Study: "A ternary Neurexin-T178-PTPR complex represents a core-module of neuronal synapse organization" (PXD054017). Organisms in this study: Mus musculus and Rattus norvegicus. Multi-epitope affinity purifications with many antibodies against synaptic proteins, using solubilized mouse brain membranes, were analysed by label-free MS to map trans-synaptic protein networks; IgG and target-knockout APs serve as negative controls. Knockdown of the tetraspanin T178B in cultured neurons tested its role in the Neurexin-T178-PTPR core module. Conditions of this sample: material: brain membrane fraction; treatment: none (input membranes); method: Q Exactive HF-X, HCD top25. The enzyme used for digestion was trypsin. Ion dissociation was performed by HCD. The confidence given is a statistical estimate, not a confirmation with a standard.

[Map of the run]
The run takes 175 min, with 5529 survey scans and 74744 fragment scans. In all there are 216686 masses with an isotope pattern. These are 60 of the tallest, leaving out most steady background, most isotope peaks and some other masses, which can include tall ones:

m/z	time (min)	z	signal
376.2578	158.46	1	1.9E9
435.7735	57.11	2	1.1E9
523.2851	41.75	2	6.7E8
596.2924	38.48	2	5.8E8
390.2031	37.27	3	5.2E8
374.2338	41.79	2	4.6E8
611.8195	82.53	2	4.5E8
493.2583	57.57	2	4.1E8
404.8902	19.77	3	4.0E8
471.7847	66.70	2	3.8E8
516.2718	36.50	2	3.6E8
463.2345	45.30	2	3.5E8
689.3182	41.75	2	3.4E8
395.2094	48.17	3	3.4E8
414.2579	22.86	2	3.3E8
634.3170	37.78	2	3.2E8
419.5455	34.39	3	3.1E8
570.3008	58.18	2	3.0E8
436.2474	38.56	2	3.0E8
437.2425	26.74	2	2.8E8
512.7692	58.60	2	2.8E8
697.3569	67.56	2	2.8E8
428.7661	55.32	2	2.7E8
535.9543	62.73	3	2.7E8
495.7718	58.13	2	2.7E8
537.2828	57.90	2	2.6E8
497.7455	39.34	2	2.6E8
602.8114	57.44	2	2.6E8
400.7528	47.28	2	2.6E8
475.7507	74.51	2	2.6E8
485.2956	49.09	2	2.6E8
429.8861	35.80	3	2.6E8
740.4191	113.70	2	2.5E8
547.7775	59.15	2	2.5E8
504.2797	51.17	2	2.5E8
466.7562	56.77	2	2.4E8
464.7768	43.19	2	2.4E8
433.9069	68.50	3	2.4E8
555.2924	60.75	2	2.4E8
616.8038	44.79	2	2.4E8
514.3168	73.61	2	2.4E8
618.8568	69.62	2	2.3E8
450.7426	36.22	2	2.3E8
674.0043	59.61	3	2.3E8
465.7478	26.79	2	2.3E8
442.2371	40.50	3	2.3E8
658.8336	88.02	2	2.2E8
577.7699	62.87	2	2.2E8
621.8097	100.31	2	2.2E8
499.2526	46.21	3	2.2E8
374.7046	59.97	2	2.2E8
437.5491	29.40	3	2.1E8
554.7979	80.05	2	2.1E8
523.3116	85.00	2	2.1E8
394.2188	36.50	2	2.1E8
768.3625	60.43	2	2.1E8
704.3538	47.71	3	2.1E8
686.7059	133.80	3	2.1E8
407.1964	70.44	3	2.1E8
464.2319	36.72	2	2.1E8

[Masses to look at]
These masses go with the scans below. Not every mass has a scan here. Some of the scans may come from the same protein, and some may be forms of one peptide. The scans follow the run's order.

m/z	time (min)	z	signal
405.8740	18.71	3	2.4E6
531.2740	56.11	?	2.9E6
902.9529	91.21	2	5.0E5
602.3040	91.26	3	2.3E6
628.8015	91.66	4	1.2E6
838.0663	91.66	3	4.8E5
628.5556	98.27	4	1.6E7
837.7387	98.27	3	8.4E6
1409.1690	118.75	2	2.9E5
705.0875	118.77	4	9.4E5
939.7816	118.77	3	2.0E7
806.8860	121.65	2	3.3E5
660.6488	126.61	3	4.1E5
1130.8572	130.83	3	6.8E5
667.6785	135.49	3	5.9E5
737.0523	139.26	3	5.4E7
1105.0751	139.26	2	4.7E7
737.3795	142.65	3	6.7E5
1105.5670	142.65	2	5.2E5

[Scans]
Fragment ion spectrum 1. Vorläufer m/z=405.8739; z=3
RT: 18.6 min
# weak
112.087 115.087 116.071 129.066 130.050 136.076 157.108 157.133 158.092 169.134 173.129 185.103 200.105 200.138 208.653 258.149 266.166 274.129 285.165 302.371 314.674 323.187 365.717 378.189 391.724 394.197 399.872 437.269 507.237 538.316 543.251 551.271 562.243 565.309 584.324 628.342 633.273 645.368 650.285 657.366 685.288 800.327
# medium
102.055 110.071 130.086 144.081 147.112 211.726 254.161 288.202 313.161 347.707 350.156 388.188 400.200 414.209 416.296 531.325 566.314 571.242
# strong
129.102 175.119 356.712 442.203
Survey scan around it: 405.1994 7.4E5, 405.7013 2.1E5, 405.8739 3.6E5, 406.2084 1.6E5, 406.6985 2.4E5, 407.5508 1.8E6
Likeliest peptide: (fo)-RQEENDKLR
Confidence in the match: 85%
Also possible: anything else (prob. 15%)
Source protein: Spectrin alpha chain, non-erythrocytic 1 (Sptan1, P16546)
Peak identities: imm E = 102.055, imm R-NH3 = 112.087, a_1 = 157.108, y_1-NH3 = 158.092, y_1 = 175.119, b_1 = 185.103, y_3-NH3 2+ = 200.138, y_3 2+ = 208.653, y_4 2+ = 266.166, a_2 = 285.165, y_2 = 288.202, b_2 = 313.161, y_5-NH3 2+ = 314.674, y_5 2+ = 323.187, prec-H2O 3+ = 399.872, prec-NH3 3+ = 400.200, a_3 = 414.209, y_3 = 416.296, b_3 = 442.203, y_4 = 531.325, a_4 = 543.251, b_4 = 571.242, y_5-NH3 = 628.342, y_5 = 645.368, b_5 = 685.288

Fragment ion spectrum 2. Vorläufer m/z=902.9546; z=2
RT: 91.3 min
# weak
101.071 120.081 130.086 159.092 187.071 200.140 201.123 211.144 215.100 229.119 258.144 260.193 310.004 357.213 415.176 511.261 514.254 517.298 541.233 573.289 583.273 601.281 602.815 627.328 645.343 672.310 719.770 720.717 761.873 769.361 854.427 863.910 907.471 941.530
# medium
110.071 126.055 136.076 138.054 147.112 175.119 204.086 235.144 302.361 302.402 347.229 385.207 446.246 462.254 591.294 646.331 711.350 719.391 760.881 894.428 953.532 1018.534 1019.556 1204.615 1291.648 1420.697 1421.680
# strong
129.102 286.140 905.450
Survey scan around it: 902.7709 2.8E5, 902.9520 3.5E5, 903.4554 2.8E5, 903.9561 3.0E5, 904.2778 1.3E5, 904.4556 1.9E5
Likeliest peptide: ADVVESWIGEKEN(deam)SLK
Confidence in the match: 99%
Source protein: Spectrin alpha chain, non-erythrocytic 1 (Sptan1, P16546)
Peak identities: y_1-H2O = 129.102, y_1-NH3 = 130.086, y_1 = 147.112, imm W = 159.092, b_2 = 187.071, SL internal = 201.123, DV internal = 215.100, VE internal = 229.119, a_3 = 258.144, y_2 = 260.193, b_3 = 286.140, y_3 = 347.229, a_4 = 357.213, b_4 = 385.207, y_4 = 462.254, b_5 = 514.254, y_5-H2O = 573.289, b_6-H2O = 583.273, y_5 = 591.294, b_6 = 601.281, y_10 2+ = 602.815, y_11 2+ = 646.331, b_12 2+ = 672.310, y_6 = 719.391, b_7-H2O = 769.361, prec-NH3 2+ = 894.428, y_8 = 905.450, y_9 = 1018.534, y_10 = 1204.615, y_11 = 1291.648, y_12 = 1420.697, y_12 13C = 1421.680

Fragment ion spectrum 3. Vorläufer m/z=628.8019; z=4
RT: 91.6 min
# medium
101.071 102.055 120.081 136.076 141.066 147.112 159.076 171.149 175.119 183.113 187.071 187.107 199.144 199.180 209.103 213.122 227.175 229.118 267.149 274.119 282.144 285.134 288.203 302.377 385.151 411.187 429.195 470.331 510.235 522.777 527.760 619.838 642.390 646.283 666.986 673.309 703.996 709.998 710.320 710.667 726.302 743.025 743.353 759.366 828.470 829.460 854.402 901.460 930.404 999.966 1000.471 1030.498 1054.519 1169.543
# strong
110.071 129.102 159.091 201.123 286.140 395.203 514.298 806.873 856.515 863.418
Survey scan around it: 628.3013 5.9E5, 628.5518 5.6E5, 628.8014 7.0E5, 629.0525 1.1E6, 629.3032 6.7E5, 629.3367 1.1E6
Relative to scan 2, this peptide measures about 707.28 Da heavier. The peaks in common include scan 2's b_2 and b_3. Shifted by that mass, divided by the ion's charge: scan 2's y_1 to 854.402 (y_7 here), y_3 to 1054.519 (y_9 here), y_4 to 1169.543 (y_10 here), y_11 2+ to 999.966 (y_17 2+ here).
Likeliest peptide: ADVVESWIGEKEN(deam)SLKTDDYGR
Confidence in the match: 98%
Source protein: Spectrin alpha chain, non-erythrocytic 1 (Sptan1, P16546)
Peak identities: imm E = 102.055, imm Y = 136.076, a_2 = 159.076, imm W = 159.091, y_1 = 175.119, b_2 = 187.071, b_3 = 286.140, y_3 = 395.203, y_4 = 510.235, y_9 2+ = 527.760, y_17 3+ = 666.986, y_18 3+ = 709.998, y_6 = 726.302, y_19 3+ = 743.025, y_19 3+ 13C = 743.353, y_14 2+ = 806.873, y_7 = 854.402, y_15 2+ = 863.418, y_17 2+ = 999.966, y_17 2+ 13C = 1000.471, y_9 = 1054.519, y_10 = 1169.543

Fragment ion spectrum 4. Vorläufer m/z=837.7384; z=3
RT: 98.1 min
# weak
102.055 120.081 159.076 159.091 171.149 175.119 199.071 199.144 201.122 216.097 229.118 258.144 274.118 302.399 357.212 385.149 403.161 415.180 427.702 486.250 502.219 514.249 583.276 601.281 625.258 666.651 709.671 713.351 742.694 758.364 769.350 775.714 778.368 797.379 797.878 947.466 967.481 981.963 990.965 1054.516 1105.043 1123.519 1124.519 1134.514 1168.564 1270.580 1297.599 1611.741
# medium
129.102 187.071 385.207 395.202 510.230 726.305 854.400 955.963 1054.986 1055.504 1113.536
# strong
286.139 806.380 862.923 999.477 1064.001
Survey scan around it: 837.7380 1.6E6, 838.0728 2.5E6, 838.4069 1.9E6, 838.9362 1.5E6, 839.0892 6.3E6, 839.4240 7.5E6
Compared with scan 3, the neutral mass is about 0.99 Da lighter. Shared peaks include that scan's b_2, b_3, y_1, y_3, y_4, y_6, y_7 and y_9. Shifted by that mass, divided by the ion's charge: scan 3's y_10 to 1168.564, y_14 2+ to 806.380, y_15 2+ to 862.923, y_17 2+ to 999.477, y_19 3+ to 742.694.
Likeliest peptide: ADVVESWIGEKENSLKTDDYGR
Confidence in the match: 99%
Source protein: Spectrin alpha chain, non-erythrocytic 1 (Sptan1, P16546)
Peak identities: imm E = 102.055, a_2 = 159.076, imm W = 159.091, VV-CO internal = 171.149, y_1 = 175.119, b_2 = 187.071, VV internal = 199.144, SL internal = 201.122, VE internal = 229.118, a_3 = 258.144, SW internal = 274.118, b_3 = 286.139, a_4 = 357.212, ESW-H2O internal = 385.149, b_4 = 385.207, y_3 = 395.202, ESW internal = 403.161, y_7 2+ = 427.702, a_5 = 486.250, y_4 = 510.230, b_5 = 514.249, b_6-H2O = 583.276, b_6 = 601.281, y_5 = 625.258, y_12 2+ = 713.351, y_6 = 726.305, y_19 3+ = 742.694, b_7-H2O = 769.350, y_20 3+ = 775.714, y_14-H2O 2+ = 797.379, y_14-H2O 2+ 13C = 797.878, y_14 2+ = 806.380, y_7 = 854.400, y_15 2+ = 862.923, y_16 2+ = 955.963, y_8 = 967.481, y_17-NH3 2+ = 990.965, y_17 2+ = 999.477, y_9 = 1054.516, y_18-H2O 2+ = 1054.986, y_18-H2O 2+ 13C = 1055.504, y_18 2+ = 1064.001, y_19 2+ = 1113.536, y_10 = 1168.564, y_11 = 1297.599

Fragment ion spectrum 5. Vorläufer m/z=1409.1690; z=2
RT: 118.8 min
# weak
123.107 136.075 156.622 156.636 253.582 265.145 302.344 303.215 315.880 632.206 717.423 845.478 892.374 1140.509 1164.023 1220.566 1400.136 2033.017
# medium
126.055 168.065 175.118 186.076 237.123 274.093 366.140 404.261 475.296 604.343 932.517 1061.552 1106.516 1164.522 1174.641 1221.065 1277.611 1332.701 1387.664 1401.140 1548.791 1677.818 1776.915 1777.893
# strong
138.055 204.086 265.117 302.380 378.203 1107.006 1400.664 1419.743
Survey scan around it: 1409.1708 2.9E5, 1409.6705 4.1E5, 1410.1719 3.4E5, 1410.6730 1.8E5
Likeliest peptide: TYLLDGSC(cam)MVEESGTLESQLEATKR
Confidence in the match: 99%
Source protein: Spectrin alpha chain, non-erythrocytic 1 (Sptan1, P16546)
Peak identities: imm Y = 136.075, y_1 = 175.118, a_2 = 237.123, b_2 = 265.117, y_2 = 303.215, b_3 = 378.203, y_3 = 404.261, y_4 = 475.296, y_5 = 604.343, y_6 = 717.423, y_7 = 845.478, b_8-H2O = 892.374, y_8 = 932.517, y_9 = 1061.552, y_20 2+ = 1106.516, y_20 2+ 13C = 1107.006, b_10 = 1140.509, y_21 2+ = 1164.023, y_21 2+ 13C = 1164.522, y_10 = 1174.641, y_22 2+ = 1220.566, y_22 2+ 13C = 1221.065, y_12 = 1332.701, prec-H2O 2+ = 1400.136, prec-NH3 2+ = 1400.664, y_13 = 1419.743, y_14 = 1548.791, y_15 = 1677.818, y_16 = 1776.915, y_16 13C = 1777.893

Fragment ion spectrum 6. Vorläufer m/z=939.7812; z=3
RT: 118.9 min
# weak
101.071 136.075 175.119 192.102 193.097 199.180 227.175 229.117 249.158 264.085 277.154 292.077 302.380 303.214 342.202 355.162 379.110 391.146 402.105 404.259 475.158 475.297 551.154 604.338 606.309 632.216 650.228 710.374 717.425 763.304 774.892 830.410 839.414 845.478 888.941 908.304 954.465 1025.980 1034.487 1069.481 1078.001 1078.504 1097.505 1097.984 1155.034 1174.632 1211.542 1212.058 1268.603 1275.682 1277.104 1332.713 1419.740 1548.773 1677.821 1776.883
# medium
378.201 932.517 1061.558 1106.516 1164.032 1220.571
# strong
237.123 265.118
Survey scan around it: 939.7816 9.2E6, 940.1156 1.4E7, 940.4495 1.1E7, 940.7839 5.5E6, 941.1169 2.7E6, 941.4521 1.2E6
The same neutral mass as scan 5, at another charge and at about the same time. Shared peaks include scan 5's y_12, y_13, y_14, y_15, y_16, y_20 2+, y_21 2+ and y_22 2+.
Likeliest peptide: TYLLDGSC(cam)MVEESGTLESQLEATKR
Confidence in the match: 99%
Source protein: Spectrin alpha chain, non-erythrocytic 1 (Sptan1, P16546)
Peak identities: imm Q = 101.071, imm Y = 136.075, y_1 = 175.119, LL-CO internal = 199.180, LL internal = 227.175, LD internal = 229.117, a_2 = 237.123, YL-CO internal = 249.158, C(cam)M-CO internal = 264.085, b_2 = 265.118, YL internal = 277.154, C(cam)M internal = 292.077, y_2 = 303.214, LLD internal = 342.202, b_3 = 378.201, SC(cam)M internal = 379.110, C(cam)MV internal = 391.146, y_3 = 404.259, y_4 = 475.297, y_5 = 604.338, b_5 = 606.309, y_13 2+ = 710.374, y_6 = 717.425, y_14 2+ = 774.892, y_15-H2O 2+ = 830.410, y_15 2+ = 839.414, y_7 = 845.478, y_16 2+ = 888.941, y_8 = 932.517, y_17 2+ = 954.465, y_18-NH3 2+ = 1025.980, y_18 2+ = 1034.487, y_9 = 1061.558, y_19-NH3 2+ = 1069.481, y_19 2+ = 1078.001, y_19 2+ 13C = 1078.504, y_20-H2O 2+ = 1097.505, y_20-NH3 2+ = 1097.984, y_20 2+ = 1106.516, y_21-H2O 2+ = 1155.034, y_21 2+ = 1164.032, y_10 = 1174.632, y_22-H2O 2+ = 1211.542, y_22-NH3 2+ = 1212.058, y_22 2+ = 1220.571, y_23-NH3 2+ = 1268.603, y_11 = 1275.682, y_23 2+ = 1277.104, y_12 = 1332.713, y_13 = 1419.740, y_14 = 1548.773, y_15 = 1677.821, y_16 = 1776.883

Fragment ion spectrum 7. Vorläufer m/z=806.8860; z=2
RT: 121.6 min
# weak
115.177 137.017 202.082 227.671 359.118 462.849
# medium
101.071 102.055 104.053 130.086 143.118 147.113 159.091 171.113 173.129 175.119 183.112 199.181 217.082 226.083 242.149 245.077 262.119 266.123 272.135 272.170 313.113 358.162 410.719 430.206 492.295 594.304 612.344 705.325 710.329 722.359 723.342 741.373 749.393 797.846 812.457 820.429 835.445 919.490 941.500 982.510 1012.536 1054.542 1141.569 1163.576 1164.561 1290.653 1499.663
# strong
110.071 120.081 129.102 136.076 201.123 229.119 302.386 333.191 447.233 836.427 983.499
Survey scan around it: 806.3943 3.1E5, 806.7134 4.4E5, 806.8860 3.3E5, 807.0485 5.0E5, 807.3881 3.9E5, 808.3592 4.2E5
Likeliest peptide: LDENSAFLQ(deam)FNWK
Confidence in the match: 95%
Source protein: Spectrin alpha chain, non-erythrocytic 1 (Sptan1, P16546)
Peak identities: imm E = 102.055, imm F = 120.081, y_1-H2O = 129.102, y_1-NH3 = 130.086, y_1 = 147.113, imm W = 159.091, a_2 = 201.123, b_2 = 229.119, y_2 = 333.191, b_3 = 358.162, DEN internal = 359.118, y_3-NH3 = 430.206, y_3 = 447.233, y_4 = 594.304, y_5 = 723.342, y_6 = 836.427, y_7 = 983.499, y_8 = 1054.542, y_9 = 1141.569, y_12 = 1499.663

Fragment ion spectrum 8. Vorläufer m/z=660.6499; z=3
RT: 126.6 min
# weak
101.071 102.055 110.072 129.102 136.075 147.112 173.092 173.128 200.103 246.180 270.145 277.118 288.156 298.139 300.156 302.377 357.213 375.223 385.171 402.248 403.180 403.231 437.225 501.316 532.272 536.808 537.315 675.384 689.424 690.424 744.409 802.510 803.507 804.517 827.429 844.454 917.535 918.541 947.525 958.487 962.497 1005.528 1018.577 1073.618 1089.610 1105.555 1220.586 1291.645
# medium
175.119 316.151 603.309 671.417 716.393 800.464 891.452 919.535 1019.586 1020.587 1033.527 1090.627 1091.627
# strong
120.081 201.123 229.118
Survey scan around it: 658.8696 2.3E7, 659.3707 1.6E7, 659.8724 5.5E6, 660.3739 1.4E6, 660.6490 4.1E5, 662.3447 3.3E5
Likeliest peptide: (fo)-SSLSSAQADFNQLAELDR
Confidence in the match: 60%
Also possible: S(fo)SLSSAQADFNQLAELDR (prob. 10%); SS(fo)LSSAQADFNQLAELDR (prob. 10%); SSLS(fo)SAQADFNQLAELDR (prob. 5%)
Too few site-determining ions to place the modification firmly.
Source protein: Spectrin alpha chain, non-erythrocytic 1 (Sptan1, P16546)
Peak identities, taking the likeliest candidate: imm Q = 101.071, imm E = 102.055, imm F = 120.081, y_1 = 175.119, a_3 = 288.156, b_3-H2O = 298.139, b_3 = 316.151, b_4-H2O = 385.171, b_4 = 403.180, y_3 = 403.231, y_4 = 532.272, y_5 = 603.309, y_6 = 716.393, y_7-NH3 = 827.429, y_7 = 844.454, y_8 = 958.487, y_9 = 1105.555, y_10 = 1220.586, y_11 = 1291.645

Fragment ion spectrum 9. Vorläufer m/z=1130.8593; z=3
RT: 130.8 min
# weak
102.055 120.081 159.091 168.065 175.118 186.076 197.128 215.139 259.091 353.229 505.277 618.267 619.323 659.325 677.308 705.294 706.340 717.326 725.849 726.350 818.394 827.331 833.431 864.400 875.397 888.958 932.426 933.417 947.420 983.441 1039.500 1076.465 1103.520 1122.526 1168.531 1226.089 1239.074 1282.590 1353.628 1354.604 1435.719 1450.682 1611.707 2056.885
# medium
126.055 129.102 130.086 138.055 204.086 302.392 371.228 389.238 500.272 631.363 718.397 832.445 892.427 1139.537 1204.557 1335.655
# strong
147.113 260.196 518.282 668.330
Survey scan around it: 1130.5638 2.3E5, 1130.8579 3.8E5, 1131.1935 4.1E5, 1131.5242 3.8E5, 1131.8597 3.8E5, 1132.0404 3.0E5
Likeliest peptide: KASAFNSWFENAEEDLTDPVRC(triox)NSLEEIK
Confidence in the match: 90%
Source protein: Spectrin alpha chain, non-erythrocytic 1 (Sptan1, P16546)
Peak identities: imm E = 102.055, imm F = 120.081, y_1-H2O = 129.102, y_1-NH3 = 130.086, y_1 = 147.113, imm W = 159.091, PV internal = 197.128, LT internal = 215.139, EE internal = 259.091, y_2 = 260.196, PVR internal = 353.229, y_3-H2O = 371.228, y_3 = 389.238, y_4-H2O = 500.272, b_5 = 505.277, y_4 = 518.282, PVRC(triox)N internal = 618.267, b_6 = 619.323, y_5 = 631.363, y_11-H2O 2+ = 659.325, y_11 2+ = 668.330, b_12 2+ = 677.308, PVRC(triox)NS internal = 705.294, b_7 = 706.340, y_12-NH3 2+ = 717.326, y_6 = 718.397, y_12 2+ = 725.849, y_12 2+ 13C = 726.350, y_7 = 832.445, b_8-NH3 = 875.397, b_8 = 892.427, y_8 = 983.441, b_9 = 1039.500, y_9-NH3 = 1122.526, y_9 = 1139.537, b_10 = 1168.531, b_21 2+ = 1204.557, b_11 = 1282.590, y_11 = 1335.655, b_12 = 1353.628, y_12 = 1450.682, b_14 = 1611.707

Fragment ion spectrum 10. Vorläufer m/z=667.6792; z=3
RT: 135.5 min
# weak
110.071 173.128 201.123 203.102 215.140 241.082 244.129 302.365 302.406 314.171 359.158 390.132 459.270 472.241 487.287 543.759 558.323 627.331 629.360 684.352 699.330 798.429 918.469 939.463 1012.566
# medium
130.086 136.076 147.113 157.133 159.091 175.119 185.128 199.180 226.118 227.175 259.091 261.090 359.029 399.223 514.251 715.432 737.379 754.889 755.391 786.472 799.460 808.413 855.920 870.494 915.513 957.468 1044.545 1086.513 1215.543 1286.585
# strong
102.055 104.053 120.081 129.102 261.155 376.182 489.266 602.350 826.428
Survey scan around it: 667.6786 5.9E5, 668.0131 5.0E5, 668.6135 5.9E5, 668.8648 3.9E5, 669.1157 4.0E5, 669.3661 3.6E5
Likeliest peptide: unknown

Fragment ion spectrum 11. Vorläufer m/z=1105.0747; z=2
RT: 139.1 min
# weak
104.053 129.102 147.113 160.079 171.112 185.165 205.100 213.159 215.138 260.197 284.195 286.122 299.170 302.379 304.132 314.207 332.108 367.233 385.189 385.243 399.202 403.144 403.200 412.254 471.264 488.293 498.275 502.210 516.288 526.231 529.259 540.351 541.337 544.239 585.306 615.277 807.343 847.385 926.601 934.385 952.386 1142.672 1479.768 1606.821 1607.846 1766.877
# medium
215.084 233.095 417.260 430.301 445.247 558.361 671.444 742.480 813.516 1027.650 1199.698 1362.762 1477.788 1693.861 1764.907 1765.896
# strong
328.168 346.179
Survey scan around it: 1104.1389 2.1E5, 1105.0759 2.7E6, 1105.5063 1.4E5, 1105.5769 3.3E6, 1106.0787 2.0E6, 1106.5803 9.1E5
Likeliest peptide: MTLVASEDYGDTLAAIQGLLK
Confidence in the match: 99%
Source protein: Spectrin alpha chain, non-erythrocytic 1 (Sptan1, P16546)
Peak identities: imm M = 104.053, y_1-H2O = 129.102, y_1 = 147.113, VA internal = 171.112, LV-CO internal = 185.165, a_2 = 205.100, LV internal = 213.159, b_2-H2O = 215.084, TL internal = 215.138, b_2 = 233.095, y_2 = 260.197, LVA internal = 284.195, IQG internal = 299.170, TLV internal = 314.207, b_3-H2O = 328.168, SED internal = 332.108, b_3 = 346.179, TLVA internal = 385.243, ASED internal = 403.144, IQGL internal = 412.254, y_4 = 430.301, b_4 = 445.247, a_5 = 488.293, b_5-H2O = 498.275, b_5 = 516.288, y_5-NH3 = 541.337, y_5 = 558.361, b_6-H2O = 585.306, y_6 = 671.444, y_7 = 742.480, y_8 = 813.516, b_8 = 847.385, y_9 = 926.601, y_10 = 1027.650, y_11 = 1142.672, y_12 = 1199.698, y_13 = 1362.762, y_14 = 1477.788, y_15 = 1606.821, y_15 13C = 1607.846, y_16 = 1693.861, y_17 = 1764.907, y_17 13C = 1765.896, y_17 13C2 = 1766.877

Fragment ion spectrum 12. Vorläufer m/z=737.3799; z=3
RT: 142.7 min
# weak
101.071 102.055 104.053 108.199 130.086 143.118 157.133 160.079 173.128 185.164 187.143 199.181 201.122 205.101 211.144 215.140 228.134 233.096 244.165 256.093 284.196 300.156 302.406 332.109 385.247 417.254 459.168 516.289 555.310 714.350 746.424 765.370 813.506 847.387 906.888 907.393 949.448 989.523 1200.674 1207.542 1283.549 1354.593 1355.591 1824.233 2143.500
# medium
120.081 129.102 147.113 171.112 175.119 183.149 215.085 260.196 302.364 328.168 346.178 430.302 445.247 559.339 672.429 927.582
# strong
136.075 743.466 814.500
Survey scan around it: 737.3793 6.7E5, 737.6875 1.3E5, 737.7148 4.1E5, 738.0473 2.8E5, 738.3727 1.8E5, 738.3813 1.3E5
Relative to scan 11, this peptide measures about 0.98 Da heavier. Recurring here: that scan's b_2, b_3, b_4, b_5, b_8, y_1, y_2 and y_4. Shifted by that mass: scan 11's y_5 to 559.339, y_6 to 672.429, y_7 to 743.466, y_8 to 814.500, y_9 to 927.582.
Likeliest peptide: MTLVASEDYGDTLAAIQ(deam)GLLK
Confidence in the match: 99%
Source protein: Spectrin alpha chain, non-erythrocytic 1 (Sptan1, P16546)
Peak identities: imm E = 102.055, imm M = 104.053, y_1-H2O = 129.102, y_1-NH3 = 130.086, imm Y = 136.075, VA-CO internal = 143.118, y_1 = 147.113, VA internal = 171.112, y_3 2+ = 187.143, a_2 = 205.101, b_2-H2O = 215.085, TL internal = 215.140, b_2 = 233.096, y_2 = 260.196, LVA internal = 284.196, IQ(deam)G internal = 300.156, b_3-H2O = 328.168, SED internal = 332.109, b_3 = 346.178, TLVA internal = 385.247, a_4 = 417.254, y_4 = 430.302, b_4 = 445.247, b_5 = 516.289, y_5 = 559.339, y_6 = 672.429, b_7-H2O = 714.350, y_7 = 743.466, y_8 = 814.500, b_8 = 847.387, y_9 = 927.582, y_19 2+ = 989.523, y_12 = 1200.674, b_12 = 1283.549

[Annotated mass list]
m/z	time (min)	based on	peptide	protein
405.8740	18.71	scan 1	(fo)-RQEENDKLR	Sptan1
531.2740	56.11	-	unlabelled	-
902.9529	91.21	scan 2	ADVVESWIGEKEN(deam)SLK	Sptan1
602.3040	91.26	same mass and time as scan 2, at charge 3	ADVVESWIGEKEN(deam)SLK	Sptan1
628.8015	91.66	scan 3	ADVVESWIGEKEN(deam)SLKTDDYGR	Sptan1
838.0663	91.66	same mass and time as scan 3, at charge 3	ADVVESWIGEKEN(deam)SLKTDDYGR	Sptan1
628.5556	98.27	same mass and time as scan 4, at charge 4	ADVVESWIGEKENSLKTDDYGR	Sptan1
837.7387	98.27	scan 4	ADVVESWIGEKENSLKTDDYGR	Sptan1
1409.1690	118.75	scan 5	TYLLDGSC(cam)MVEESGTLESQLEATKR	Sptan1
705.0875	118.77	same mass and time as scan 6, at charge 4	TYLLDGSC(cam)MVEESGTLESQLEATKR	Sptan1
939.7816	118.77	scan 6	TYLLDGSC(cam)MVEESGTLESQLEATKR	Sptan1
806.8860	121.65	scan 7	LDENSAFLQ(deam)FNWK	Sptan1
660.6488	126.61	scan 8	(fo)-SSLSSAQADFNQLAELDR (site uncertain)	Sptan1
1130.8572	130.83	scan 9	KASAFNSWFENAEEDLTDPVRC(triox)NSLEEIK	Sptan1
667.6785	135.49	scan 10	unlabelled	-
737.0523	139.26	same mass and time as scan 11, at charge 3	MTLVASEDYGDTLAAIQGLLK	Sptan1
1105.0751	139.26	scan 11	MTLVASEDYGDTLAAIQGLLK	Sptan1
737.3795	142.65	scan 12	MTLVASEDYGDTLAAIQ(deam)GLLK	Sptan1
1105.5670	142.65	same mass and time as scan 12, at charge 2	MTLVASEDYGDTLAAIQ(deam)GLLK	Sptan1

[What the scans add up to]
- Scans 1, 2, 3, 4, 5, 6, 7, 8, 9, 11 and 12: 8 peptides of Spectrin alpha chain, non-erythrocytic 1 (Sptan1, P16546). These scans cover residues 1890-1910, 1972-2006, 2099-2127, 2138-2155, 2199-2207 and 2226-2250 of its 2472 residues.